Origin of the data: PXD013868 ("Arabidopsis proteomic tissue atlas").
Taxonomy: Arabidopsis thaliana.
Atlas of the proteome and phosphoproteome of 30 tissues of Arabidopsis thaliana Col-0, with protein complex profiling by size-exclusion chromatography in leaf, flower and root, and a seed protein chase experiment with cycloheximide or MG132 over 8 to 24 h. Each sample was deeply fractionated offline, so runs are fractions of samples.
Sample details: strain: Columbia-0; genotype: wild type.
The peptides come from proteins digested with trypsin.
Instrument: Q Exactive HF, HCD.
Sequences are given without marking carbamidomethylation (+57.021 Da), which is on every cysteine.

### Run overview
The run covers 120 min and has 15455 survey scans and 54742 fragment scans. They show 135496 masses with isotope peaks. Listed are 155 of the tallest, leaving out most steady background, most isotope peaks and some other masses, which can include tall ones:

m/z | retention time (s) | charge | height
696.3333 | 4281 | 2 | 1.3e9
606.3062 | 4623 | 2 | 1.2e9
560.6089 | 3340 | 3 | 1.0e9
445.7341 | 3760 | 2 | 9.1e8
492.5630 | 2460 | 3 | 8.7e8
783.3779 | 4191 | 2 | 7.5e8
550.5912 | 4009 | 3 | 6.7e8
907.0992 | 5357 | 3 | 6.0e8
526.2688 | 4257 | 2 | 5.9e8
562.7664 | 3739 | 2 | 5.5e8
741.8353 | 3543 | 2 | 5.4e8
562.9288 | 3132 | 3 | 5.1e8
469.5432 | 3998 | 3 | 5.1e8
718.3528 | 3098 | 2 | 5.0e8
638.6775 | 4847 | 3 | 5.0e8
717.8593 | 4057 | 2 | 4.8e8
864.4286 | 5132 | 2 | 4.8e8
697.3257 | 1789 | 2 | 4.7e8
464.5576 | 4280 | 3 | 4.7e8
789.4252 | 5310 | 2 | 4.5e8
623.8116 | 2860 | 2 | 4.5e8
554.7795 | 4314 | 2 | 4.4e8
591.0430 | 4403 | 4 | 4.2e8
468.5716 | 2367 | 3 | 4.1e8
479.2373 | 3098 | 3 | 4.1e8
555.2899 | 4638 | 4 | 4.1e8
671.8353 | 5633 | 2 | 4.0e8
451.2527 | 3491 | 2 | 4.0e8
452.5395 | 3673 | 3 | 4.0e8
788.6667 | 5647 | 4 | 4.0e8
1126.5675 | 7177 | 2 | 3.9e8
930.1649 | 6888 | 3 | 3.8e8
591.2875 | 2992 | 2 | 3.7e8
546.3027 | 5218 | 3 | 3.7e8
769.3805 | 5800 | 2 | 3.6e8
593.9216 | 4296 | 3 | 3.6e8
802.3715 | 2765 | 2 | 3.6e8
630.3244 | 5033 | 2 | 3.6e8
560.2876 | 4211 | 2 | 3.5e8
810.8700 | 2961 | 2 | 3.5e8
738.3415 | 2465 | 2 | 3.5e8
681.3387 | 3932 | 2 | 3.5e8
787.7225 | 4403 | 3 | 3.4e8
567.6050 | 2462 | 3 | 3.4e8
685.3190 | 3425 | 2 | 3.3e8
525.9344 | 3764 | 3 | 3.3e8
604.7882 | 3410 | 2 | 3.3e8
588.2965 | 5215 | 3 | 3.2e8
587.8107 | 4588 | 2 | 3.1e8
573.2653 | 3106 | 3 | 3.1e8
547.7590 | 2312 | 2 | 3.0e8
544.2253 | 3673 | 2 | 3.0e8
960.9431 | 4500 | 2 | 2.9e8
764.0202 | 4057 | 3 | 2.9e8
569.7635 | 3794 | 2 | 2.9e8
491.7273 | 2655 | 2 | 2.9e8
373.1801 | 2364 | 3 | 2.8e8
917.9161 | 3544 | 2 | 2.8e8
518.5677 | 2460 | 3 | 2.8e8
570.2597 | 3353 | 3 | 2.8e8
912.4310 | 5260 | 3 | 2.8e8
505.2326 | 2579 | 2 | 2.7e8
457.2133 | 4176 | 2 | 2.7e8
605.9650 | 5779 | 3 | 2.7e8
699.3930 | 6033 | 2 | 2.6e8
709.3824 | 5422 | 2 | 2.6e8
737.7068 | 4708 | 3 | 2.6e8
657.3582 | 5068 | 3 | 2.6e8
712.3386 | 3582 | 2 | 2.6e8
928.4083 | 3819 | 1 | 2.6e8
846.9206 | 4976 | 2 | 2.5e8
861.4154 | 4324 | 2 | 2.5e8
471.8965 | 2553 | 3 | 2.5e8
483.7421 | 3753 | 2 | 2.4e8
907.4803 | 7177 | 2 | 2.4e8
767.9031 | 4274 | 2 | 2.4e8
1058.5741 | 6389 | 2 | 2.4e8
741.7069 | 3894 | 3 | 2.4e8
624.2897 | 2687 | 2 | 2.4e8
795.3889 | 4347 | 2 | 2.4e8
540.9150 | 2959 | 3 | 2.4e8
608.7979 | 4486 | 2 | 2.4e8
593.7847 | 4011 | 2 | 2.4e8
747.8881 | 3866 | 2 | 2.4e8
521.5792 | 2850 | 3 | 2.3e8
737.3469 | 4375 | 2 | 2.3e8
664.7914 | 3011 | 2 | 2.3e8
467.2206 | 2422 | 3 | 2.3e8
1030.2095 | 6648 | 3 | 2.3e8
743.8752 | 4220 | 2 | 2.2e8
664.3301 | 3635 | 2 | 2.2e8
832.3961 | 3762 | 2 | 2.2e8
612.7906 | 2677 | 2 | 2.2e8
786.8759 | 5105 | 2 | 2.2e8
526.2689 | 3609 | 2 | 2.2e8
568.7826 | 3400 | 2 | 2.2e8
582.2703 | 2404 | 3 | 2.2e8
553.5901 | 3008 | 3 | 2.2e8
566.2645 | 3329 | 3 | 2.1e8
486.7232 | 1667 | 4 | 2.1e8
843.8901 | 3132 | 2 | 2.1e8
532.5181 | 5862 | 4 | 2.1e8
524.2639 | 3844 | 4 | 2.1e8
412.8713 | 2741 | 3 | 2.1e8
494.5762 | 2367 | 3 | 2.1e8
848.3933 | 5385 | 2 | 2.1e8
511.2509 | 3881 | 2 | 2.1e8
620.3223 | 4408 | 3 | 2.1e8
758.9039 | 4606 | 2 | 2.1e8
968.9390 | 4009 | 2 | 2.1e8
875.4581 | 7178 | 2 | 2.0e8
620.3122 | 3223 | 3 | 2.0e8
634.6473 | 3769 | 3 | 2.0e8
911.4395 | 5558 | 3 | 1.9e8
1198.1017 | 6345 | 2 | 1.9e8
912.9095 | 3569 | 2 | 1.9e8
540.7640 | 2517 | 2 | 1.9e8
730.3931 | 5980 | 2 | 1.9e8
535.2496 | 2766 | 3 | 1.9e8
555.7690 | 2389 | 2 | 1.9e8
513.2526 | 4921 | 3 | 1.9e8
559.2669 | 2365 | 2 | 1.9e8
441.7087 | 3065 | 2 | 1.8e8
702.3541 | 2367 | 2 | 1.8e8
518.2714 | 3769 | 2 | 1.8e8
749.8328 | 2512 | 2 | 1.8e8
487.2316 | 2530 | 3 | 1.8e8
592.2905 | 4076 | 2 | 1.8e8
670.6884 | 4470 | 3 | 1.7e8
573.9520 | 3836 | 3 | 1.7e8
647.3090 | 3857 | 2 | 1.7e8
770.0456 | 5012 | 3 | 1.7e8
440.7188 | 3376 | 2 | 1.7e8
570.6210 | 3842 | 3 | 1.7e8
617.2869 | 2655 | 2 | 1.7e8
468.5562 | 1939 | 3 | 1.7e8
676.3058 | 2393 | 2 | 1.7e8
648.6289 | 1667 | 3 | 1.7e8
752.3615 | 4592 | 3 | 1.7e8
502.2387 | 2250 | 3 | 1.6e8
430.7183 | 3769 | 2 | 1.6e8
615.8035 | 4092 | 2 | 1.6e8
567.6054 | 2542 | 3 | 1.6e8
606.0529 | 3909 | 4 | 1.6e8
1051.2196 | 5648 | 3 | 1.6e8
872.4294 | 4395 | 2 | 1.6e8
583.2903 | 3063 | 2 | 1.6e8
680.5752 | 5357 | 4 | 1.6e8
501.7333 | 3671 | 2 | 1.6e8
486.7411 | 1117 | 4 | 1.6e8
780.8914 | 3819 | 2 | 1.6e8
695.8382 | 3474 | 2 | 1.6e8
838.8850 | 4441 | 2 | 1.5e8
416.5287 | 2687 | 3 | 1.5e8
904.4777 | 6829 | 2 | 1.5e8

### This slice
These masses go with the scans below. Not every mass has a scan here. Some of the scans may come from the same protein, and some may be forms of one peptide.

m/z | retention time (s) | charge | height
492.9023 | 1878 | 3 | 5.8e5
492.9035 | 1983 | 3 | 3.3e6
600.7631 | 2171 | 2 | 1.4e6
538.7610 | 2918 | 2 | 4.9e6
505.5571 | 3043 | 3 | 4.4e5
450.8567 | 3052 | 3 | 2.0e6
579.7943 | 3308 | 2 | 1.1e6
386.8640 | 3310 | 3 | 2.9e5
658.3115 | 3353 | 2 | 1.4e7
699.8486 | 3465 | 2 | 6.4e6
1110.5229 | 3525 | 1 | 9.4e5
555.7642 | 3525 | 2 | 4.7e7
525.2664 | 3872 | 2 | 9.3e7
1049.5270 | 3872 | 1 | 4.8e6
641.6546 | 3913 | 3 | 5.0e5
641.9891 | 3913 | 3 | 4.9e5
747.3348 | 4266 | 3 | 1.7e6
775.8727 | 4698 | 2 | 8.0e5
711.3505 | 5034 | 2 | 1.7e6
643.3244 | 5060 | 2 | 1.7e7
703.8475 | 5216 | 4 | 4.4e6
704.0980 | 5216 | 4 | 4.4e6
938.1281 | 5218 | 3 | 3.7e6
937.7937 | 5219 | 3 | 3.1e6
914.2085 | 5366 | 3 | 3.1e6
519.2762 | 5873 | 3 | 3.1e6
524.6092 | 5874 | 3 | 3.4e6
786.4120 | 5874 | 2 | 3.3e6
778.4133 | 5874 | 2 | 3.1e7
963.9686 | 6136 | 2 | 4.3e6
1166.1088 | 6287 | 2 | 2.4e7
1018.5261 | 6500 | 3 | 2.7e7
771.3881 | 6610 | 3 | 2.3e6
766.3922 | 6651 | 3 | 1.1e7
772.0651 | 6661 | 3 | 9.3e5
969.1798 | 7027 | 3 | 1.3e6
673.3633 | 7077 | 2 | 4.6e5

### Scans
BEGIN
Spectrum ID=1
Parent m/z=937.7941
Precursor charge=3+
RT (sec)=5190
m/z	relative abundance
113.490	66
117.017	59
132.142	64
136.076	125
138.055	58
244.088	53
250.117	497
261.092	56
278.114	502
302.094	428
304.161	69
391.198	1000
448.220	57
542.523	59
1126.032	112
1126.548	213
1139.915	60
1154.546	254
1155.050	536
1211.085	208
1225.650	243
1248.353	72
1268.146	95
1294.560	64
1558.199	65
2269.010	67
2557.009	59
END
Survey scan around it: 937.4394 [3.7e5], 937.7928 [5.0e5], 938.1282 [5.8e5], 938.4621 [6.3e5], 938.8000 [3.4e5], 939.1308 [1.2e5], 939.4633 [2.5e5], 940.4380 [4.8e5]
Match: NYLLGPFEEISYCPPKENVKEER
Reliability: 90%
Marked peaks: 304.161 (y2) | 1225.650 (y10) | 1154.546 (y19^2) | 1211.085 (y20^2) | 278.114 (b2) | 391.198 (b3) | 1126.032 (b19^2) | 250.117 (a2) | 136.076 (Imm-Y) | 1155.050 (y19^2 isotope)

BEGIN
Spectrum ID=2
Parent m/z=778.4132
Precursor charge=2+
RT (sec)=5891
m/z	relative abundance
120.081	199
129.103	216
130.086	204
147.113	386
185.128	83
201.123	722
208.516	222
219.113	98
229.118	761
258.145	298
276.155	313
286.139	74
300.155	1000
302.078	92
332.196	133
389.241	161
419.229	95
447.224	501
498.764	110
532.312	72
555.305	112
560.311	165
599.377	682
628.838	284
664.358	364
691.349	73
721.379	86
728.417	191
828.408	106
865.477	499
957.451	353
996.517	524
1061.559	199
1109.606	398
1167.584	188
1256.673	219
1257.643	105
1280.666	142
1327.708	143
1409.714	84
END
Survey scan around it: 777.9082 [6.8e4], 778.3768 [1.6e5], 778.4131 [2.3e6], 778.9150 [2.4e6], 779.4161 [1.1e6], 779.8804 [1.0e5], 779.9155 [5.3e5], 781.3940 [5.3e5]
Match: DIAFLMHEPLLEK
Reliability: 99%
Marked peaks: 147.113 (y1) | 276.155 (y2) | 389.241 (y3) | 599.377 (y5) | 728.417 (y6) | 865.477 (y7) | 996.517 (y8) | 498.764 (y8^2) | 1109.606 (y9) | 555.305 (y9^2) | 1256.673 (y10) | 628.838 (y10^2) | 1327.708 (y11) | 664.358 (y11^2) | 229.118 (b2) | 300.155 (b3) | 447.224 (b4) | 560.311 (b5) | 691.349 (b6) | 828.408 (b7) | 957.451 (b8) | 1167.584 (b10) | 1280.666 (b11) | 1409.714 (b12) | 129.103 (y1-H2O) | 130.086 (y1-NH3) | 258.145 (y2-H2O) | 201.123 (a2) | 419.229 (a4) | 532.312 (a5) | 185.128 (internal-IA) | 219.113 (internal-AF) | 332.196 (internal-IAF) | 120.081 (Imm-F)

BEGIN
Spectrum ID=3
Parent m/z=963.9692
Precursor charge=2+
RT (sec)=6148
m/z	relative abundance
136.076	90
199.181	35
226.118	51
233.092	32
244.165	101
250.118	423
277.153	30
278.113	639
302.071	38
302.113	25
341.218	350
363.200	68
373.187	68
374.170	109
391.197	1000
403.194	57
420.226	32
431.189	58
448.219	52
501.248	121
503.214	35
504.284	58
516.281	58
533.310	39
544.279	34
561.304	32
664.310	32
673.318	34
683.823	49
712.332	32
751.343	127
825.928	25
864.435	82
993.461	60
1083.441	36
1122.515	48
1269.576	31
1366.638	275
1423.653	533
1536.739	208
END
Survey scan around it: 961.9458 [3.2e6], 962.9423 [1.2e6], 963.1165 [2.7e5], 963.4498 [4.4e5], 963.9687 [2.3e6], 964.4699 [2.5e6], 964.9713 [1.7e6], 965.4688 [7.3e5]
Against scan 1, this peptide measures about 884.44 Da lighter. Shared peaks include scan 1's b2 and b3. Moved by the same mass, divided by the ion's charge: scan 1's y10 to 341.218 (y3 here), y19^2 to 712.332 (y12^2 here).
Match: NYLLGPFEEISYCPPK
Reliability: 99%
Marked peaks: 244.165 (y2) | 341.218 (y3) | 501.248 (y4) | 664.310 (y5) | 751.343 (y6) | 864.435 (y7) | 993.461 (y8) | 1122.515 (y9) | 1269.576 (y10) | 1366.638 (y11) | 683.823 (y11^2) | 1423.653 (y12) | 712.332 (y12^2) | 1536.739 (y13) | 278.113 (b2) | 391.197 (b3) | 504.284 (b4) | 561.304 (b5) | 373.187 (b3-H2O) | 374.170 (b3-NH3) | 544.279 (b5-NH3) | 250.118 (a2) | 363.200 (a3) | 533.310 (a5) | 277.153 (internal-YL) | 431.189 (internal-GPFE) | 503.214 (internal-PFEE) | 136.076 (Imm-Y)

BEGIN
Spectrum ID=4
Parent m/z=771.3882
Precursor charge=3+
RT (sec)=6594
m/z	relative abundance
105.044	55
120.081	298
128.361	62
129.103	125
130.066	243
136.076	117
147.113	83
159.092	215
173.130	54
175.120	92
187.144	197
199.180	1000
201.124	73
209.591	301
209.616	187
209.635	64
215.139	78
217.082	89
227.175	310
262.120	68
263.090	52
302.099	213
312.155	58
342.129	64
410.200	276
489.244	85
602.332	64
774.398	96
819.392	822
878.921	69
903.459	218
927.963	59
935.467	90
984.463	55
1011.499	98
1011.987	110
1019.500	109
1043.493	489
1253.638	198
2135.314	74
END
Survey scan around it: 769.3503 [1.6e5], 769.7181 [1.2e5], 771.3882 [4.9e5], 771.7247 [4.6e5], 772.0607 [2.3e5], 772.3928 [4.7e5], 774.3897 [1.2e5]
Match: IISELNM(+15.99)EIHNVETALANER
Reliability: 90%
Marked peaks: 175.120 (y1) | 489.244 (y4) | 602.332 (y5) | 774.398 (y7) | 903.459 (y8) | 1253.638 (y11) | 878.921 (y15^2) | 935.467 (y16^2) | 1043.493 (y18^2) | 227.175 (b2) | 1011.499 (y18-CH4SO^2) | 199.180 (a2)

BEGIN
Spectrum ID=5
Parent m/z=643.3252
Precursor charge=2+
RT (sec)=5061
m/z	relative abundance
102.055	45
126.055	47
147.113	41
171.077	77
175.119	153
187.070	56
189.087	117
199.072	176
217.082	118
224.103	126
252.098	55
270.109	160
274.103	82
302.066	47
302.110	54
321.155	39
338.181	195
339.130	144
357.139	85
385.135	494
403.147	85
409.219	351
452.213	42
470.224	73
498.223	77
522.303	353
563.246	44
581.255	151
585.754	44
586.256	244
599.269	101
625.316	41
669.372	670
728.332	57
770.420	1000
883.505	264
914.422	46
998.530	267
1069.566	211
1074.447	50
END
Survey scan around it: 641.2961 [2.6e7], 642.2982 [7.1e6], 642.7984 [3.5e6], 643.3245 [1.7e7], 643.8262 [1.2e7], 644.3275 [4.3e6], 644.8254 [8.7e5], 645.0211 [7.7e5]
Match: ESADLTFLAYR
Reliability: 99%
Marked peaks: 175.119 (y1) | 338.181 (y2) | 409.219 (y3) | 522.303 (y4) | 669.372 (y5) | 770.420 (y6) | 883.505 (y7) | 998.530 (y8) | 1069.566 (y9) | 217.082 (b2) | 403.147 (b4) | 321.155 (y2-NH3) | 199.072 (b2-H2O) | 270.109 (b3-H2O) | 385.135 (b4-H2O) | 498.223 (b5-H2O) | 599.269 (b6-H2O) | 102.055 (a1) | 189.087 (a2) | 187.070 (internal-AD) | 274.103 (internal-SAD)

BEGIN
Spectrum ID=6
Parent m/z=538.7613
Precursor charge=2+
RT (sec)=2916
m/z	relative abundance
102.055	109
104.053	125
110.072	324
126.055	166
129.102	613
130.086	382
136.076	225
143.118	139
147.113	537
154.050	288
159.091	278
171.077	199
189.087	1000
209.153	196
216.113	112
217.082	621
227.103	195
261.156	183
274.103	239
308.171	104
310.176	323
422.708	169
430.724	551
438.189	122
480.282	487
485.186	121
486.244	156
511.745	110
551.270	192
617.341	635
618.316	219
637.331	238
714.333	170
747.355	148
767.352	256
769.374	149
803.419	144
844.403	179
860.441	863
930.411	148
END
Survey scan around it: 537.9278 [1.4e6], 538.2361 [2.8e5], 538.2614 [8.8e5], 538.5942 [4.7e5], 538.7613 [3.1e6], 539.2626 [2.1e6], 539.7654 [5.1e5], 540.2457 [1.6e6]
Match: SEGWHGLYK
Reliability: 99%
Marked peaks: 147.113 (y1) | 310.176 (y2) | 480.282 (y4) | 617.341 (y5) | 803.419 (y6) | 860.441 (y7) | 430.724 (y7^2) | 217.082 (b2) | 274.103 (b3) | 767.352 (b7) | 930.411 (b8) | 129.102 (y1-H2O) | 130.086 (y1-NH3) | 486.244 (y8-H2O^2) | 189.087 (a2) | 308.171 (internal-HGL) | 438.189 (internal-GWHG) | 102.055 (Imm-E) | 110.072 (Imm-H) | 136.076 (Imm-Y) | 159.091 (Imm-W)

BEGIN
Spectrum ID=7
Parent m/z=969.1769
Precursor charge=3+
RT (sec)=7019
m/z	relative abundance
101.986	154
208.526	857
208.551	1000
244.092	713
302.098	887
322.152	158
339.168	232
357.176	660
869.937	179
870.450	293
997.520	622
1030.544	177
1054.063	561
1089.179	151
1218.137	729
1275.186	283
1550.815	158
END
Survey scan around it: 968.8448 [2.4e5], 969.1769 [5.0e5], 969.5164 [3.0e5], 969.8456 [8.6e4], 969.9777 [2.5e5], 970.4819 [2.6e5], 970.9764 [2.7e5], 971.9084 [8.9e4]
Match: no peptide assigned

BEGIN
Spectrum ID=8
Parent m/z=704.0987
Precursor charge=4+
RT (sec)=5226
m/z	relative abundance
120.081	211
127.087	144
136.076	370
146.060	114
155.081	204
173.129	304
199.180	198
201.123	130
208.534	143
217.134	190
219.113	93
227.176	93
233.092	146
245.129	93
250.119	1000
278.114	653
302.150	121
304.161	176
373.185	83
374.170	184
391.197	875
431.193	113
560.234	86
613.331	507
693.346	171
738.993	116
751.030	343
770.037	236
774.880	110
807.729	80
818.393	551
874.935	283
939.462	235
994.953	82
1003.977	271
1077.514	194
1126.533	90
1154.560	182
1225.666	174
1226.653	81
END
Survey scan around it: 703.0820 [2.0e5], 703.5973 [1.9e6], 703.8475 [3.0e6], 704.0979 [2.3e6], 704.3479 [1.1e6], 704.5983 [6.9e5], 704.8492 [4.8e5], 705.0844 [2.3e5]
Match: NYLLGPFEEISYCPPKENVKEER with an M+2 precursor
Reliability: 99%
Marked peaks: 304.161 (y2) | 613.331 (y10^2) | 693.346 (y11^2) | 774.880 (y12^2) | 818.393 (y13^2) | 874.935 (y14^2) | 939.462 (y15^2) | 1003.977 (y16^2) | 1077.514 (y17^2) | 751.030 (y18^3) | 1154.560 (y19^2) | 770.037 (y19^3) | 807.729 (y20^3) | 278.114 (b2) | 391.197 (b3) | 373.185 (b3-H2O) | 374.170 (b3-NH3) | 250.119 (a2) | 127.087 (internal-GP-CO) | 155.081 (internal-GP) | 173.129 (internal-IS-CO) | 199.180 (internal-LL-CO) | 201.123 (internal-IS) | 217.134 (internal-PF-CO) | 227.176 (internal-LL) | 245.129 (internal-PF) | 302.150 (internal-GPF) | 431.193 (internal-GPFE) | 120.081 (Imm-F) | 136.076 (Imm-Y)

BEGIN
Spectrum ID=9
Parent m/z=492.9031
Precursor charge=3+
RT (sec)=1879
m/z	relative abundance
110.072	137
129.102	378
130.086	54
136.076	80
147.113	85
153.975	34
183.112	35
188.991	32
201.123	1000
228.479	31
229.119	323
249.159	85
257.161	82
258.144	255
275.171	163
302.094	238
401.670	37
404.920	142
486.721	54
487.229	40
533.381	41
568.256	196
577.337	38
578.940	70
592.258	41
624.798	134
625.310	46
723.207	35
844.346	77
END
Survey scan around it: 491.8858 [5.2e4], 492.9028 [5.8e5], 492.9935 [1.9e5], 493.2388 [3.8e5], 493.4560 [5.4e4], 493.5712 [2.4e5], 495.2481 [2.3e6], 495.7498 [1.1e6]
Match: DLLYKDHN(+0.98)SDQK
Reliability: 95%
Marked peaks: 147.113 (y1) | 275.171 (y2) | 592.258 (y5) | 844.346 (y7) | 486.721 (y8^2) | 568.256 (y9^2) | 624.798 (y10^2) | 229.119 (b2) | 129.102 (y1-H2O) | 130.086 (y1-NH3) | 257.161 (y2-H2O) | 258.144 (y2-NH3) | 201.123 (a2) | 487.229 (prec-NH3^3) | 110.072 (Imm-H) | 136.076 (Imm-Y)

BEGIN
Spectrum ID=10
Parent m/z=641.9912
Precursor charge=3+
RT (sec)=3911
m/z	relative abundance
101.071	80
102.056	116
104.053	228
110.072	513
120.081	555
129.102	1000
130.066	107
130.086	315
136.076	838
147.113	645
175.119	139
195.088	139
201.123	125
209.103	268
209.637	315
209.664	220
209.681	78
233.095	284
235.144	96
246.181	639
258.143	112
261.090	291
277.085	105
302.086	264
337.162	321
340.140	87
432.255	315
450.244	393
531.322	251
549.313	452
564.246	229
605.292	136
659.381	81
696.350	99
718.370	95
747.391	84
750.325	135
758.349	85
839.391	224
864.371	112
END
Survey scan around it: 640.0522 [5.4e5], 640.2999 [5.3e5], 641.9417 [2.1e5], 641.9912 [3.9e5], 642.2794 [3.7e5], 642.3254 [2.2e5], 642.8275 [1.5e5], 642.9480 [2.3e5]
Match: HGYLATDASFLKEEDVK with an M+1 precursor
Reliability: 85%
Runners-up: another sequence or form - 15%
Marked peaks: 147.113 (y1) | 246.181 (y2) | 747.391 (y6) | 195.088 (b2) | 758.349 (b7) | 839.391 (b15^2) | 129.102 (y1-H2O) | 130.086 (y1-NH3) | 340.140 (b3-H2O) | 102.056 (Imm-E) | 110.072 (Imm-H) | 120.081 (Imm-F) | 136.076 (Imm-Y)

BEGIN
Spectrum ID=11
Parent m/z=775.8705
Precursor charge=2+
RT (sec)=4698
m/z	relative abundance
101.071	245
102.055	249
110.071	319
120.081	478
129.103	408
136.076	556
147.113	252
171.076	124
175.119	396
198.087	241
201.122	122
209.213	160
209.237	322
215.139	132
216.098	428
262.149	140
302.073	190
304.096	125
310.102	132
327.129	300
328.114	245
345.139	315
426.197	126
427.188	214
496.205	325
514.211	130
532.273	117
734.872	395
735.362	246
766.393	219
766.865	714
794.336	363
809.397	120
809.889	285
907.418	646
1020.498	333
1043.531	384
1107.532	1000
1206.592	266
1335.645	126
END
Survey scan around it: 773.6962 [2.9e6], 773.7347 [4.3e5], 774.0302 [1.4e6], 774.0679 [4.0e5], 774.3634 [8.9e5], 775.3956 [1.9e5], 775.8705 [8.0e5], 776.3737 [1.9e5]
Match: QSEVSLLM(+15.99)DEVER
Reliability: 99%
Marked peaks: 175.119 (y1) | 532.273 (y4) | 794.336 (y6) | 907.418 (y7) | 1020.498 (y8) | 1107.532 (y9) | 1206.592 (y10) | 1335.645 (y11) | 216.098 (b2) | 345.139 (b3) | 1043.531 (y9-CH4SO) | 198.087 (b2-H2O) | 327.129 (b3-H2O) | 328.114 (b3-NH3) | 426.197 (b4-H2O) | 427.188 (b4-NH3) | 514.211 (b5-NH3) | 101.071 (a1) | 766.865 (prec-H2O^2) | 201.122 (internal-SL) | 102.055 (Imm-E)

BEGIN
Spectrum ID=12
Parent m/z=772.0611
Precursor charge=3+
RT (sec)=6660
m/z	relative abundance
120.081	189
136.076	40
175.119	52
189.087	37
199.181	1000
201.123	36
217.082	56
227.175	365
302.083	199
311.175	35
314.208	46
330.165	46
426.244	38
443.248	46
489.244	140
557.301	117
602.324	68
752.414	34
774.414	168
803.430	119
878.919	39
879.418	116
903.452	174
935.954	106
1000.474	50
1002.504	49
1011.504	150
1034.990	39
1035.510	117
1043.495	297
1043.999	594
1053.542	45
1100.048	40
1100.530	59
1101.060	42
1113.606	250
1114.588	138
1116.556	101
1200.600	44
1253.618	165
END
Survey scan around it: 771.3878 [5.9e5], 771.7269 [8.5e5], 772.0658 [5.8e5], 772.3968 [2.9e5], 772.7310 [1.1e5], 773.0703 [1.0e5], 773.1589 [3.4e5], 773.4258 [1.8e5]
Match: IISELN(+0.98)M(+15.99)EIHNVETALANER with an M+1 precursor
Reliability: 70%
Runners-up: IISELNM(+15.99)EIHNVETALANER with an M+2 precursor - 20%
Deamidation and a 13C precursor both add about 1 Da.
Marked peaks (best match): 175.119 (y1) | 489.244 (y4) | 602.324 (y5) | 774.414 (y7) | 903.452 (y8) | 1002.504 (y9) | 1116.556 (y10) | 1253.618 (y11) | 879.418 (y15^2) | 935.954 (y16^2) | 1000.474 (y17^2) | 1043.999 (y18^2) | 1100.530 (y19^2) | 227.175 (b2) | 314.208 (b3) | 443.248 (b4) | 1034.990 (y18-H2O^2) | 1043.495 (b9-NH3) | 199.181 (a2) | 189.087 (internal-SE-CO) | 201.123 (internal-IS) | 217.082 (internal-SE) | 330.165 (internal-ISE)

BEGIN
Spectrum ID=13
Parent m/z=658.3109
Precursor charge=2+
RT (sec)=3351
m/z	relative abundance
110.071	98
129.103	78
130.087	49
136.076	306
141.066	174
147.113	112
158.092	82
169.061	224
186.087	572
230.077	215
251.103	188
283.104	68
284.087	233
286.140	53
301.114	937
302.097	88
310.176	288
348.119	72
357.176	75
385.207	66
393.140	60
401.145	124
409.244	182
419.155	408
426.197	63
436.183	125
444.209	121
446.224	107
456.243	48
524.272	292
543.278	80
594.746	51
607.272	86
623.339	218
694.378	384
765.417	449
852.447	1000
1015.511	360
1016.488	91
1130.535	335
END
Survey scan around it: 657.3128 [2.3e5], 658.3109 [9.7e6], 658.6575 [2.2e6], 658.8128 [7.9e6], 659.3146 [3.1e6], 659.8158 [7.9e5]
Match: ANDYSAAVDVYK
Reliability: 99%
Marked peaks: 147.113 (y1) | 310.176 (y2) | 409.244 (y3) | 524.272 (y4) | 623.339 (y5) | 694.378 (y6) | 765.417 (y7) | 852.447 (y8) | 1015.511 (y9) | 1130.535 (y10) | 186.087 (b2) | 301.114 (b3) | 129.103 (y1-H2O) | 130.087 (y1-NH3) | 169.061 (b2-NH3) | 283.104 (b3-H2O) | 284.087 (b3-NH3) | 158.092 (a2) | 230.077 (internal-ND) | 251.103 (internal-YS) | 286.140 (internal-AVD) | 357.176 (internal-AAVD) | 385.207 (internal-AVDV) | 393.140 (internal-NDY) | 136.076 (Imm-Y)

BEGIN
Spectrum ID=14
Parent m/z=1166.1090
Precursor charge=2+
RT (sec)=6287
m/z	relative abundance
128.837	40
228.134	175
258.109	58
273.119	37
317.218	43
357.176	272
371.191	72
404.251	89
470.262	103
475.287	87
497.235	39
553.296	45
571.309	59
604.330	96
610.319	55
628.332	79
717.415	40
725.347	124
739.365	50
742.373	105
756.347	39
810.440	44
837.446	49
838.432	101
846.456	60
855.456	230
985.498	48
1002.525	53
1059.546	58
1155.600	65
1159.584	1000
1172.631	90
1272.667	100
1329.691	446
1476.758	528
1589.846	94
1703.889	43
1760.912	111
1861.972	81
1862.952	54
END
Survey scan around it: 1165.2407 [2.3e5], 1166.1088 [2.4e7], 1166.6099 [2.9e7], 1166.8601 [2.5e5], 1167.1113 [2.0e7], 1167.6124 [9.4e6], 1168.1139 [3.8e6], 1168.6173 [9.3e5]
Match: VQELTGNIFGLPTDEIEASAVK
Reliability: 99%
Marked peaks: 317.218 (y3) | 404.251 (y4) | 475.287 (y5) | 604.330 (y6) | 717.415 (y7) | 846.456 (y8) | 1159.584 (y11) | 1272.667 (y12) | 1329.691 (y13) | 1476.758 (y14) | 1589.846 (y15) | 1703.889 (y16) | 1760.912 (y17) | 228.134 (b2) | 357.176 (b3) | 470.262 (b4) | 571.309 (b5) | 628.332 (b6) | 742.373 (b7) | 855.456 (b8) | 1002.525 (b9) | 1059.546 (b10) | 1172.631 (b11) | 553.296 (b5-H2O) | 610.319 (b6-H2O) | 725.347 (b7-NH3) | 837.446 (b8-H2O) | 838.432 (b8-NH3) | 985.498 (b9-NH3) | 1155.600 (b11-NH3) | 258.109 (internal-QE) | 273.119 (internal-TGN) | 371.191 (internal-QEL)

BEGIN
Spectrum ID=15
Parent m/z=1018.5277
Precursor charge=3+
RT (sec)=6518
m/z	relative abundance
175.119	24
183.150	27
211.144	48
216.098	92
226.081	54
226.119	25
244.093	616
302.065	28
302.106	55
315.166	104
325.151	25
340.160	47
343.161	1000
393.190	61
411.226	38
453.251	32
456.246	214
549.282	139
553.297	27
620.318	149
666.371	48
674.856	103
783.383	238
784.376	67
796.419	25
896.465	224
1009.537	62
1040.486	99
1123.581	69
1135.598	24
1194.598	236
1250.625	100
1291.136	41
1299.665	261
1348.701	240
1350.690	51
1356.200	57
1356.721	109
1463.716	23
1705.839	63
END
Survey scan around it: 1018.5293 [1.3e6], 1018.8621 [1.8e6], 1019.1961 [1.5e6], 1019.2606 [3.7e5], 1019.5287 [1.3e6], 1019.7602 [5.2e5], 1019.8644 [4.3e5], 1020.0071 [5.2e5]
Match: NEVLPLPGVGKEDLEDPQNLLYAGVMSR
Reliability: 99%
Marked peaks: 175.119 (y1) | 393.190 (y3) | 549.282 (y5) | 620.318 (y6) | 783.383 (y7) | 896.465 (y8) | 1009.537 (y9) | 1123.581 (y10) | 1463.716 (y13) | 1194.598 (y22^2) | 1299.665 (y24^2) | 1356.200 (y25^2) | 244.093 (b2) | 343.161 (b3) | 456.246 (b4) | 553.297 (b5) | 666.371 (b6) | 1348.701 (b13) | 674.856 (b13^2) | 1705.839 (b16) | 1291.136 (y24-NH3^2) | 226.081 (b2-H2O) | 325.151 (b3-H2O) | 216.098 (a2) | 315.166 (a3) | 183.150 (internal-LP-CO) | 211.144 (internal-LP) | 226.119 (internal-PQ) | 340.160 (internal-PQN)

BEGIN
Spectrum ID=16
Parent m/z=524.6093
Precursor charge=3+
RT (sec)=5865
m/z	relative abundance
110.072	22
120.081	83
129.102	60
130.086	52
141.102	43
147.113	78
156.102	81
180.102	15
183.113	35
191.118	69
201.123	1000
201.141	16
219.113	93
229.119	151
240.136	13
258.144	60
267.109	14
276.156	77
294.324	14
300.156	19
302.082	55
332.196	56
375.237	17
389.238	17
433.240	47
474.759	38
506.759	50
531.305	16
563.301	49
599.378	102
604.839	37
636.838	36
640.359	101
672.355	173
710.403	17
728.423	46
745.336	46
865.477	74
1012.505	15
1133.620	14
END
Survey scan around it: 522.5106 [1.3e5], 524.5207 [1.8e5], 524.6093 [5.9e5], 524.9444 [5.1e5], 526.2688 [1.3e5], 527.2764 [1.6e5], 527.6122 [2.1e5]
Compared with scan 2, the neutral mass is about 15.99 Da heavier. Recurring here: scan 2's b2, b3, y1, y2, y3, y5, y6 and y7. Moved by the same mass, divided by the ion's charge: scan 2's y8 to 1012.505, y8^2 to 506.759, y9^2 to 563.301, y10^2 to 636.838, y11^2 to 672.355.
Match: DIAFLM(+15.99)HEPLLEK
Reliability: 99%
Marked peaks: 147.113 (y1) | 276.156 (y2) | 389.238 (y3) | 599.378 (y5) | 728.423 (y6) | 865.477 (y7) | 433.240 (y7^2) | 1012.505 (y8) | 506.759 (y8^2) | 563.301 (y9^2) | 636.838 (y10^2) | 672.355 (y11^2) | 229.119 (b2) | 300.156 (b3) | 129.102 (y1-H2O) | 130.086 (y1-NH3) | 258.144 (y2-H2O) | 710.403 (y6-H2O) | 474.759 (y8-CH4SO^2) | 531.305 (y9-CH4SO^2) | 604.839 (y10-CH4SO^2) | 640.359 (y11-CH4SO^2) | 201.123 (a2) | 191.118 (internal-AF-CO) | 219.113 (internal-AF) | 267.109 (internal-HE) | 332.196 (internal-IAF) | 110.072 (Imm-H) | 120.081 (Imm-F)

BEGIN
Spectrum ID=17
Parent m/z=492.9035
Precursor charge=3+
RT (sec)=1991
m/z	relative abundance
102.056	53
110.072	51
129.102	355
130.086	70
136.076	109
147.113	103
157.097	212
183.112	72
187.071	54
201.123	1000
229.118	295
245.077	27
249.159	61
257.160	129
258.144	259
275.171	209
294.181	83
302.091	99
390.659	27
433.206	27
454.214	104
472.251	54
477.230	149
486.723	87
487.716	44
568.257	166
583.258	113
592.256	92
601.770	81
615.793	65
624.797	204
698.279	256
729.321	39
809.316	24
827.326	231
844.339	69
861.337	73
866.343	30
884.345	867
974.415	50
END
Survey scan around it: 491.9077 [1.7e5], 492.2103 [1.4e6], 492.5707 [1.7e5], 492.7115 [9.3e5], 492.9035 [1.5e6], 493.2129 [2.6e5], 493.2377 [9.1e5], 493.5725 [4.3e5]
Same precursor as scan 9, but 2 min later. The peaks in common include that scan's b2, y1, y2, y5, y7, y8^2, y9^2 and y10^2.
Match: DLLYKDHN(+0.98)SDQK
Reliability: 99%
Marked peaks: 147.113 (y1) | 275.171 (y2) | 477.230 (y4) | 592.256 (y5) | 729.321 (y6) | 844.339 (y7) | 486.723 (y8^2) | 568.257 (y9^2) | 624.797 (y10^2) | 229.118 (b2) | 601.770 (b10^2) | 129.102 (y1-H2O) | 130.086 (y1-NH3) | 257.160 (y2-H2O) | 258.144 (y2-NH3) | 615.793 (y10-H2O^2) | 201.123 (a2) | 110.072 (Imm-H) | 136.076 (Imm-Y)

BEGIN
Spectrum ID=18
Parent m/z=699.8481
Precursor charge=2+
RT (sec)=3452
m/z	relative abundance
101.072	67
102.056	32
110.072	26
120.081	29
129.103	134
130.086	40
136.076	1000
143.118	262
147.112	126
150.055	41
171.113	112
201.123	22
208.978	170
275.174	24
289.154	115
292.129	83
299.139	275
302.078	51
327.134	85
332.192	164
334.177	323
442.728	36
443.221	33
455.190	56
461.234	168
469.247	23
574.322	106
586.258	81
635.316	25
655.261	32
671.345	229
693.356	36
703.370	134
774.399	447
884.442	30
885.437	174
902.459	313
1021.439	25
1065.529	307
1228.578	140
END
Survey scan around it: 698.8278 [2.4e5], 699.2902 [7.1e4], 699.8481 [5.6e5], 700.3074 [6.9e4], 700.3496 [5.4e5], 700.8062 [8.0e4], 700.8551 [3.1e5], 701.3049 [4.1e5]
Match: GIYYQAEIEGQK
Reliability: 99%
Marked peaks: 147.112 (y1) | 275.174 (y2) | 332.192 (y3) | 461.234 (y4) | 574.322 (y5) | 703.370 (y6) | 774.399 (y7) | 902.459 (y8) | 1065.529 (y9) | 1228.578 (y10) | 671.345 (y11^2) | 171.113 (b2) | 334.177 (b3) | 129.103 (y1-H2O) | 130.086 (y1-NH3) | 443.221 (y4-H2O) | 884.442 (y8-H2O) | 885.437 (y8-NH3) | 442.728 (y8-H2O^2) | 143.118 (a2) | 292.129 (internal-YQ) | 299.139 (internal-YY-CO) | 327.134 (internal-YY) | 101.072 (Imm-Q) | 102.056 (Imm-E) | 136.076 (Imm-Y)

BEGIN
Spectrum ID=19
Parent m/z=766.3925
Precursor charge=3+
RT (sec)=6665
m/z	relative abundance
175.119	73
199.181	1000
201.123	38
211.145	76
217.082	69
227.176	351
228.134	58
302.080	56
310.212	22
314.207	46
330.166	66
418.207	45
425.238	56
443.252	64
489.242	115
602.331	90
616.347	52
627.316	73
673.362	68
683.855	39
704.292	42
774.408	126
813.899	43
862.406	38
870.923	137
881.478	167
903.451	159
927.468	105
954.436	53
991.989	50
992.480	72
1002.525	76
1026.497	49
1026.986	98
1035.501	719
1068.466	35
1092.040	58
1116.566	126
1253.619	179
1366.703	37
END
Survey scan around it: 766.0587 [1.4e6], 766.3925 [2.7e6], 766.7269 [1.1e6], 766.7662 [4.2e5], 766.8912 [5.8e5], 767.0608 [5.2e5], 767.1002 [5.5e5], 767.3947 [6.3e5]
Match: IISELNMEIHNVETALANER with an M+1 precursor
Reliability: 99%
Marked peaks: 175.119 (y1) | 418.207 (y3) | 489.242 (y4) | 602.331 (y5) | 673.362 (y6) | 774.408 (y7) | 903.451 (y8) | 1002.525 (y9) | 1116.566 (y10) | 1253.619 (y11) | 627.316 (y11^2) | 1366.703 (y12) | 683.855 (y12^2) | 813.899 (y14^2) | 870.923 (y15^2) | 927.468 (y16^2) | 991.989 (y17^2) | 1035.501 (y18^2) | 1092.040 (y19^2) | 227.176 (b2) | 314.207 (b3) | 443.252 (b4) | 862.406 (y15-NH3^2) | 1026.497 (y18-H2O^2) | 1026.986 (y18-NH3^2) | 425.238 (b4-H2O) | 199.181 (a2) | 201.123 (internal-IS) | 217.082 (internal-SE) | 228.134 (internal-LN) | 330.166 (internal-ISE)

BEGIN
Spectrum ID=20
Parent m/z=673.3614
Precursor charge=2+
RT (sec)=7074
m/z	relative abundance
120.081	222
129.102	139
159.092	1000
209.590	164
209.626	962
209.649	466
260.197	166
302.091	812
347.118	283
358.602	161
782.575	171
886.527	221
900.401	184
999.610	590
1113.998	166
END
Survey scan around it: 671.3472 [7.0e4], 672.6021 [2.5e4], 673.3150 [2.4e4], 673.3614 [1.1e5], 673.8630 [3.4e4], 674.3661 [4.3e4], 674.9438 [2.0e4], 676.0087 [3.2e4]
Match: WCLDEVVAILK
Reliability: 90%
Marked peaks: 260.197 (y2) | 886.527 (y8) | 999.610 (y9) | 347.118 (b2) | 129.102 (y1-H2O) | 159.092 (Imm-W)

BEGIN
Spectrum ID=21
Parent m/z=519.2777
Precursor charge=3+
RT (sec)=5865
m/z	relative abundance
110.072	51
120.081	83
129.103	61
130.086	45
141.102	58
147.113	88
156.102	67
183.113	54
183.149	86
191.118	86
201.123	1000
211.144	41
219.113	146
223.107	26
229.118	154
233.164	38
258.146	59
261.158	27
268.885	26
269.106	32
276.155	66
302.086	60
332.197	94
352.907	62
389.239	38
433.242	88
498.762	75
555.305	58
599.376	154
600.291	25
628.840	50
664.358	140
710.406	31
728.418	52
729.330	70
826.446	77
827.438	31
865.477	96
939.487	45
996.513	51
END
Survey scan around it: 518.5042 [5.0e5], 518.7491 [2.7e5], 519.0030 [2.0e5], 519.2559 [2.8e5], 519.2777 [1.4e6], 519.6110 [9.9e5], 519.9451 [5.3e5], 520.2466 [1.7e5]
Same neutral mass as scan 2, at another charge and at about the same time. Recurring here: scan 2's y5, y6, y7, y8, y8^2, y9^2, y10^2 and y11^2.
Match: DIAFLMHEPLLEK
Reliability: 99%
Marked peaks: 147.113 (y1) | 276.155 (y2) | 389.239 (y3) | 599.376 (y5) | 728.418 (y6) | 865.477 (y7) | 433.242 (y7^2) | 996.513 (y8) | 498.762 (y8^2) | 555.305 (y9^2) | 628.840 (y10^2) | 664.358 (y11^2) | 229.118 (b2) | 129.103 (y1-H2O) | 130.086 (y1-NH3) | 258.146 (y2-H2O) | 710.406 (y6-H2O) | 201.123 (a2) | 183.149 (internal-PL-CO) | 191.118 (internal-AF-CO) | 211.144 (internal-PL) | 219.113 (internal-AF) | 233.164 (internal-FL-CO) | 261.158 (internal-FL) | 269.106 (internal-MH) | 332.197 (internal-IAF) | 110.072 (Imm-H) | 120.081 (Imm-F)

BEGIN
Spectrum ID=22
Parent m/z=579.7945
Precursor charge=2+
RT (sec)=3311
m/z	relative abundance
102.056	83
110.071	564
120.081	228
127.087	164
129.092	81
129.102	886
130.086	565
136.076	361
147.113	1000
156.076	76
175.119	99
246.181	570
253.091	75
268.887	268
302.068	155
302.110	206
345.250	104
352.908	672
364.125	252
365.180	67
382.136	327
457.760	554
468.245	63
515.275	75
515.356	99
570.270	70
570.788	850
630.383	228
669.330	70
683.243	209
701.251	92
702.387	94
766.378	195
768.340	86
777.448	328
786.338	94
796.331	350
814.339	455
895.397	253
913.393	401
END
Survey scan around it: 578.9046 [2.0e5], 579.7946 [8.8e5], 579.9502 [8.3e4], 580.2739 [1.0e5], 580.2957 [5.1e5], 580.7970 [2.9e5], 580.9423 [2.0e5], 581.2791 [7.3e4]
Match: EDHFDGIVVK
Reliability: 99%
Marked peaks: 147.113 (y1) | 246.181 (y2) | 345.250 (y3) | 515.356 (y5) | 630.383 (y6) | 777.448 (y7) | 457.760 (y8^2) | 515.275 (y9^2) | 382.136 (b3) | 701.251 (b6) | 814.339 (b7) | 129.102 (y1-H2O) | 130.086 (y1-NH3) | 364.125 (b3-H2O) | 683.243 (b6-H2O) | 796.331 (b7-H2O) | 895.397 (b8-H2O) | 102.056 (a1) | 786.338 (a7) | 570.788 (prec-H2O^2) | 253.091 (internal-DH) | 110.071 (Imm-H) | 120.081 (Imm-F)

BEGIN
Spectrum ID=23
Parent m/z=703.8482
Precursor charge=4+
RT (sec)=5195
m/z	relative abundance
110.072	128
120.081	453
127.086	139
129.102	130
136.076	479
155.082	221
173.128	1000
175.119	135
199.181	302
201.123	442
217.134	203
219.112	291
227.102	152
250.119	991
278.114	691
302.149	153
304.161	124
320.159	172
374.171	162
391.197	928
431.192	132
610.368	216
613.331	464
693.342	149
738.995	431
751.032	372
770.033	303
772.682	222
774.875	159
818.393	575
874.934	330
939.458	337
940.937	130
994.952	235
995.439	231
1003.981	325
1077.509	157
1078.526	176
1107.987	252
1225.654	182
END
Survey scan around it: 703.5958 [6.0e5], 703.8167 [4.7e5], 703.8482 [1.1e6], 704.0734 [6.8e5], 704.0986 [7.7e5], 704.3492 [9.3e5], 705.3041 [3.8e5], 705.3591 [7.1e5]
Match: NYLLGPFEEISYCPPKENVKEER with an M+1 precursor
Reliability: 99%
Marked peaks: 175.119 (y1) | 304.161 (y2) | 1225.654 (y10) | 613.331 (y10^2) | 693.342 (y11^2) | 774.875 (y12^2) | 818.393 (y13^2) | 874.934 (y14^2) | 939.458 (y15^2) | 1003.981 (y16^2) | 1077.509 (y17^2) | 751.032 (y18^3) | 770.033 (y19^3) | 278.114 (b2) | 391.197 (b3) | 374.171 (b3-NH3) | 250.119 (a2) | 127.086 (internal-GP-CO) | 155.082 (internal-GP) | 173.128 (internal-IS-CO) | 201.123 (internal-IS) | 302.149 (internal-GPF) | 431.192 (internal-GPFE) | 120.081 (Imm-F) | 136.076 (Imm-Y)

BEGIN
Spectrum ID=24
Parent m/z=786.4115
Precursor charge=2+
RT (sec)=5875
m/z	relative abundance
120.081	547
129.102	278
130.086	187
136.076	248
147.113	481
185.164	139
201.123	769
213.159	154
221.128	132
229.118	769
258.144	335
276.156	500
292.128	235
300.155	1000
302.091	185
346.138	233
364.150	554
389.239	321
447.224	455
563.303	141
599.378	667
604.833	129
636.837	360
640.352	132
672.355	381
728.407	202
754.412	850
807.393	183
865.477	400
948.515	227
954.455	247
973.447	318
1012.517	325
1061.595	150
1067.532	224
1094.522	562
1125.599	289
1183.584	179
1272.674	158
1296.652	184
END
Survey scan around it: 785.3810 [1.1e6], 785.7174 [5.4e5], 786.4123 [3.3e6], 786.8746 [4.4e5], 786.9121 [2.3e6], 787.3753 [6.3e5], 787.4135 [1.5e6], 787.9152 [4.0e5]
The same neutral mass as scan 16, in a different charge state and at about the same time. Shared peaks include scan 16's y2, y3, y5, y7, y8, y9^2, y10^2 and y11^2.
Match: DIAFLM(+15.99)HEPLLEK
Reliability: 99%
Marked peaks: 147.113 (y1) | 276.156 (y2) | 389.239 (y3) | 599.378 (y5) | 865.477 (y7) | 1012.517 (y8) | 1125.599 (y9) | 563.303 (y9^2) | 1272.674 (y10) | 636.837 (y10^2) | 672.355 (y11^2) | 229.118 (b2) | 300.155 (b3) | 447.224 (b4) | 973.447 (b8) | 1183.584 (b10) | 129.102 (y1-H2O) | 130.086 (y1-NH3) | 258.144 (y2-H2O) | 948.515 (y8-CH4SO) | 1061.595 (y9-CH4SO) | 640.352 (y11-CH4SO^2) | 201.123 (a2) | 754.412 (prec-CH4SO^2) | 120.081 (Imm-F)

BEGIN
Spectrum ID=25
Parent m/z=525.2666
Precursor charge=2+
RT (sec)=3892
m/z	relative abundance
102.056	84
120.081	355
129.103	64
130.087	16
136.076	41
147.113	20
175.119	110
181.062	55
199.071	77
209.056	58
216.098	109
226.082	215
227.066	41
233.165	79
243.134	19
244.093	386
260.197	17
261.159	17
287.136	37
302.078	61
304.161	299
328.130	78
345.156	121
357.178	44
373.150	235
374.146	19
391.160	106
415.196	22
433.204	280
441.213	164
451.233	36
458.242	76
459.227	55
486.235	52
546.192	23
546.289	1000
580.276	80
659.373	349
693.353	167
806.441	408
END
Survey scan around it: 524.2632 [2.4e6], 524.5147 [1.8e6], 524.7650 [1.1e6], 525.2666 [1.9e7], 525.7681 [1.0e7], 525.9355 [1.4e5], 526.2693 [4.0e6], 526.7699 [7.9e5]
Match: ENFILEER
Reliability: 95%
Marked peaks: 175.119 (y1) | 304.161 (y2) | 433.204 (y3) | 546.289 (y4) | 659.373 (y5) | 806.441 (y6) | 244.093 (b2) | 391.160 (b3) | 287.136 (y2-NH3) | 415.196 (y3-H2O) | 226.082 (b2-H2O) | 227.066 (b2-NH3) | 373.150 (b3-H2O) | 486.235 (b4-H2O) | 102.056 (a1) | 216.098 (a2) | 233.165 (internal-FI-CO) | 243.134 (internal-LE) | 261.159 (internal-FI) | 120.081 (Imm-F)

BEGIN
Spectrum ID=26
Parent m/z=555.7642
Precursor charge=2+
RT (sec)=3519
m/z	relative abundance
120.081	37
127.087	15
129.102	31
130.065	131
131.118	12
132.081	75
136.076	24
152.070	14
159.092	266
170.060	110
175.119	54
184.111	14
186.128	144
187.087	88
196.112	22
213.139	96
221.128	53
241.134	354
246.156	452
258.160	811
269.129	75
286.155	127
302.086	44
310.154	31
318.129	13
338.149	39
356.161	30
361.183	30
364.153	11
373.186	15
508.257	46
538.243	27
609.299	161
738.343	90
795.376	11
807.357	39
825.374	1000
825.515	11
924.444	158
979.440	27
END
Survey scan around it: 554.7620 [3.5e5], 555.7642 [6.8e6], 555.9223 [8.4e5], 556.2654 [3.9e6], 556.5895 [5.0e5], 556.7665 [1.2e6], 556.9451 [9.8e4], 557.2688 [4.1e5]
Match: WVSETFDAR
Reliability: 99%
Marked peaks: 175.119 (y1) | 246.156 (y2) | 361.183 (y3) | 508.257 (y4) | 609.299 (y5) | 738.343 (y6) | 825.374 (y7) | 924.444 (y8) | 286.155 (b2) | 373.186 (b3) | 807.357 (y7-H2O) | 258.160 (a2) | 318.129 (internal-SET) | 364.153 (internal-TFD) | 120.081 (Imm-F) | 159.092 (Imm-W)

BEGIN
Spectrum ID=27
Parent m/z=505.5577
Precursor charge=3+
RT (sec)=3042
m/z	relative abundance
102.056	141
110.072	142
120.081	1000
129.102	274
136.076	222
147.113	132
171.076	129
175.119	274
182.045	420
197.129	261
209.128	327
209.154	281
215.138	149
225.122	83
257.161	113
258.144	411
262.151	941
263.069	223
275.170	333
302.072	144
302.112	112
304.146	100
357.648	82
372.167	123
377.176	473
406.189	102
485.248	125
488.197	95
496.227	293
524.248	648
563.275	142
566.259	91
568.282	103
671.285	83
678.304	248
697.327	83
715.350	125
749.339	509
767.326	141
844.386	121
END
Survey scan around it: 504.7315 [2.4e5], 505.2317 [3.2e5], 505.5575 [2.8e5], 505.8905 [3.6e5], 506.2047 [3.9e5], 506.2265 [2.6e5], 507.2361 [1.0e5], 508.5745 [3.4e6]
Match: FSHLTEEM(+15.99)FDSR
Reliability: 99%
Marked peaks: 175.119 (y1) | 262.151 (y2) | 377.176 (y3) | 524.248 (y4) | 671.285 (y5) | 372.167 (b3) | 485.248 (b4) | 715.350 (b6) | 844.386 (b7) | 568.282 (b5-H2O) | 697.327 (b6-H2O) | 197.129 (internal-LT-H2O) | 215.138 (internal-LT) | 102.056 (Imm-E) | 110.072 (Imm-H) | 120.081 (Imm-F)

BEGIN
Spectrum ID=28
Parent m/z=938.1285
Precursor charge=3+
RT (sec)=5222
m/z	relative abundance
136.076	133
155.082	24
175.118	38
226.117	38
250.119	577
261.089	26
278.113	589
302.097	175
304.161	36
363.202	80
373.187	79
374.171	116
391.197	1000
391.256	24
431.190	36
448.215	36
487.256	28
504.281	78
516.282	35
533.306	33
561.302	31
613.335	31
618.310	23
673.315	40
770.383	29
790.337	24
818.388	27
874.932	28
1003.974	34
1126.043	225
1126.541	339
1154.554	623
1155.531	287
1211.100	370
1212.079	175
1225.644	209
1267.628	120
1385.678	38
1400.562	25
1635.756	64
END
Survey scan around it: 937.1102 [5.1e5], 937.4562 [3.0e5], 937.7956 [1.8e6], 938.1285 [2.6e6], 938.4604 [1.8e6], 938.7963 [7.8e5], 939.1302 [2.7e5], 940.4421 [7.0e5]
Match: NYLLGPFEEISYCPPKENVKEER with an M+1 precursor
Reliability: 99%
Marked peaks: 175.118 (y1) | 304.161 (y2) | 516.282 (y8^2) | 1225.644 (y10) | 613.335 (y10^2) | 1385.678 (y11) | 1635.756 (y13) | 818.388 (y13^2) | 874.932 (y14^2) | 1003.974 (y16^2) | 1154.554 (y19^2) | 1211.100 (y20^2) | 1267.628 (y21^2) | 278.113 (b2) | 391.197 (b3) | 504.281 (b4) | 561.302 (b5) | 1126.043 (b19^2) | 261.089 (b2-NH3) | 373.187 (b3-H2O) | 374.171 (b3-NH3) | 487.256 (b4-NH3) | 250.119 (a2) | 363.202 (a3) | 533.306 (a5) | 155.082 (internal-GP) | 431.190 (internal-GPFE) | 136.076 (Imm-Y) | 1126.541 (b19^2 isotope)

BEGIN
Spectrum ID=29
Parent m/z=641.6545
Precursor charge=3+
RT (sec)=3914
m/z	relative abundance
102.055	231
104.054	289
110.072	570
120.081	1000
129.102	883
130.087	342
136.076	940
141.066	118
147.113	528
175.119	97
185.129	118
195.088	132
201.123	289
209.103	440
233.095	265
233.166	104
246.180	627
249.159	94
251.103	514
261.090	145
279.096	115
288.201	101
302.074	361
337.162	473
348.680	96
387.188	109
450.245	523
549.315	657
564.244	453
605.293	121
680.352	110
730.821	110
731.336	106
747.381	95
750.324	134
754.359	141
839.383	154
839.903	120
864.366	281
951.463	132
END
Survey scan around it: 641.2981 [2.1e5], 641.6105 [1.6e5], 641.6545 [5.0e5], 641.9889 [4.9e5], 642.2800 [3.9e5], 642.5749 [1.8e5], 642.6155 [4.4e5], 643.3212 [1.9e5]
Match: HGYLATDASFLKEEDVK
Reliability: 90%
Marked peaks: 147.113 (y1) | 246.180 (y2) | 747.381 (y6) | 195.088 (b2) | 839.383 (b15^2) | 129.102 (y1-H2O) | 130.087 (y1-NH3) | 387.188 (internal-KEE) | 102.055 (Imm-E) | 110.072 (Imm-H) | 120.081 (Imm-F) | 136.076 (Imm-Y)

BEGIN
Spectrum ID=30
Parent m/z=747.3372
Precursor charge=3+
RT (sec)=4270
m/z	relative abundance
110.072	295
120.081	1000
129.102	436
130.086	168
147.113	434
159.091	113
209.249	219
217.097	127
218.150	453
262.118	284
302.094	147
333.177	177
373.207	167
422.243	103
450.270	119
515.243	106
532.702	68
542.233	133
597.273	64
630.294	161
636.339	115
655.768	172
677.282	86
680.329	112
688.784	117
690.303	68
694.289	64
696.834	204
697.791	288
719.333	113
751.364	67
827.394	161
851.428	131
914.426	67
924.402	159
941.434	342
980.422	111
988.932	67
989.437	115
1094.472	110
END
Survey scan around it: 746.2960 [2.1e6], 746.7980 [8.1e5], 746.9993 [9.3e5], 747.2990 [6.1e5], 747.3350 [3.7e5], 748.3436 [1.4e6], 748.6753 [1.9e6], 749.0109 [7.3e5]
Match: FNEDM(+15.99)QTRPWWTPCPEK with an M+2 precursor
Reliability: 50%
Runners-up: FNEDMQTRPWW(+15.99)TPCPEK with an M+2 precursor - 10%; FNEDMQTRPW(+15.99)WTPCPEK with an M+2 precursor - 10%; another sequence or form - 30%
Positional isomers that this scan does not fully resolve.
Marked peaks (best match): 147.113 (y1) | 373.207 (y3) | 630.294 (y5) | 924.402 (y14^2) | 988.932 (y15^2) | 262.118 (b2) | 129.102 (y1-H2O) | 130.086 (y1-NH3) | 980.422 (y15-NH3^2) | 120.081 (Imm-F) | 159.091 (Imm-W) | 989.437 (y15^2 isotope)

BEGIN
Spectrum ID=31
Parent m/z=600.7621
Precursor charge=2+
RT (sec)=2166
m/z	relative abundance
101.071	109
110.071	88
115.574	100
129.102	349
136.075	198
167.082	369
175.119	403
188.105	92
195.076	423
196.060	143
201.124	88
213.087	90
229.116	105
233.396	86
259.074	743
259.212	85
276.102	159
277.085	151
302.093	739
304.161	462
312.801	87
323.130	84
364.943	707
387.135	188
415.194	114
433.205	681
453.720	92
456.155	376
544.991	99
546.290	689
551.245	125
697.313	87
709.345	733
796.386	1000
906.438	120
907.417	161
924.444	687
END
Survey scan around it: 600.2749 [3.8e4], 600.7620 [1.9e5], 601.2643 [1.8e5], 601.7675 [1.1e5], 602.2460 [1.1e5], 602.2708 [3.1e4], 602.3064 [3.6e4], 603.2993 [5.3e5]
Match: EM(+15.99)QSYIEER
Reliability: 99%
Marked peaks: 175.119 (y1) | 304.161 (y2) | 433.205 (y3) | 546.290 (y4) | 796.386 (y6) | 924.444 (y7) | 277.085 (b2) | 415.194 (y3-H2O) | 906.438 (y7-H2O) | 907.417 (y7-NH3) | 453.720 (y7-H2O^2) | 213.087 (b2-CH4SO) | 259.074 (b2-H2O) | 387.135 (b3-H2O) | 276.102 (internal-M(+15.99)Q) | 101.071 (Imm-Q) | 136.075 (Imm-Y)

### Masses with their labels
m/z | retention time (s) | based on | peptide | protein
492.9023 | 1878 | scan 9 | DLLYKDHN(+0.98)SDQK | VDAC1
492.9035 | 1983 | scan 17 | DLLYKDHN(+0.98)SDQK | VDAC1
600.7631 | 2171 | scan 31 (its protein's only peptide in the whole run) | EM(+15.99)QSYIEER | Beta-mannosyltransferase-like protein (A0A178VM13) (rests on one peptide)
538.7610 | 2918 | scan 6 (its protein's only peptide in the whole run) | SEGWHGLYK | At3g21390 (or a close relative) (rests on one peptide)
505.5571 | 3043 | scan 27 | FSHLTEEM(+15.99)FDSR | NAA25
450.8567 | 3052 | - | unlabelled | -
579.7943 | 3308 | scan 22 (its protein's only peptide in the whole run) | EDHFDGIVVK | At5g27750 (rests on one peptide)
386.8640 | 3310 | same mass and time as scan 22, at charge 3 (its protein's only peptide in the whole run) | EDHFDGIVVK | At5g27750 (rests on one peptide)
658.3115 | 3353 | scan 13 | ANDYSAAVDVYK | NAA25
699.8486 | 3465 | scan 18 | GIYYQAEIEGQK | PES
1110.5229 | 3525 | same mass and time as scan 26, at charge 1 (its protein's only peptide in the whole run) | WVSETFDAR | RPA2A (rests on one peptide)
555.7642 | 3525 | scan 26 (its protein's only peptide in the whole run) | WVSETFDAR | RPA2A (rests on one peptide)
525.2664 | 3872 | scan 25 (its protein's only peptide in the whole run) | ENFILEER | At5g27410 (or a close relative) (rests on one peptide)
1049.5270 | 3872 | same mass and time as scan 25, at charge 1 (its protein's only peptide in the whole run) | ENFILEER | At5g27410 (or a close relative) (rests on one peptide)
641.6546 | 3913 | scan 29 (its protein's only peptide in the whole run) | HGYLATDASFLKEEDVK | At2g30020 (rests on one peptide)
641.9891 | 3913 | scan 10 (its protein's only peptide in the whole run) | HGYLATDASFLKEEDVK with an M+1 precursor | At2g30020 (rests on one peptide)
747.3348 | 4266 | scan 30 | FNEDM(+15.99)QTRPWWTPCPEK with an M+2 precursor (only a guess) | NAA25, if the peptide is right
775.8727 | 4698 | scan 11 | QSEVSLLM(+15.99)DEVER | CASP
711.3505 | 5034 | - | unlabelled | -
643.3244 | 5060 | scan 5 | ESADLTFLAYR | NAA25
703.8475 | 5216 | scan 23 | NYLLGPFEEISYCPPKENVKEER with an M+1 precursor | NAA25
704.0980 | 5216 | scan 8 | NYLLGPFEEISYCPPKENVKEER with an M+2 precursor | NAA25
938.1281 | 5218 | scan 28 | NYLLGPFEEISYCPPKENVKEER with an M+1 precursor | NAA25
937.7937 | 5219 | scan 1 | NYLLGPFEEISYCPPKENVKEER | NAA25
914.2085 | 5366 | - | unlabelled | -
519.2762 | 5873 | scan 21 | DIAFLMHEPLLEK | PES
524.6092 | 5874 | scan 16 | DIAFLM(+15.99)HEPLLEK | PES
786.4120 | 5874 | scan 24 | DIAFLM(+15.99)HEPLLEK | PES
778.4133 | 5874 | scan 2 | DIAFLMHEPLLEK | PES
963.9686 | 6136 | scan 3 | NYLLGPFEEISYCPPK | NAA25
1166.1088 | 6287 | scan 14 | VQELTGNIFGLPTDEIEASAVK | NAA25
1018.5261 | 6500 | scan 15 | NEVLPLPGVGKEDLEDPQNLLYAGVMSR | PES
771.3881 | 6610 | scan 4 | IISELNM(+15.99)EIHNVETALANER | CASP
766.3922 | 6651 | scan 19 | IISELNMEIHNVETALANER with an M+1 precursor | CASP
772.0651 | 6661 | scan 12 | IISELN(+0.98)M(+15.99)EIHNVETALANER with an M+1 precursor (uncertain) | CASP
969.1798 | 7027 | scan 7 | unlabelled | -
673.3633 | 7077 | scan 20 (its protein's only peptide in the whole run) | WCLDEVVAILK | hypothetical protein (A0A7G2EDI7) (rests on one peptide)

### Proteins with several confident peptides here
- Scans 1, 3, 5, 8, 13, 14, 23, 27 and 28: 6 peptides of N-terminal acetyltransferase B complex auxiliary subunit NAA25 (NAA25, F4KEY9). These scans cover residues 307-318, 364-375, 483-504, 639-649 and 738-760 of its 1065 residues. Scan 30 may belong here too.
- Scans 2, 15, 16, 18, 21 and 24: 3 peptides of Pescadillo homolog (PES, Q9LYK7). These scans cover residues 66-78, 186-197 and 458-485 of its 590 residues.
- Scans 4, 11, 12 and 19: 2 peptides of Protein CASP (CASP, Q9LS42). These scans cover residues 255-267 and 317-336 of its 689 residues.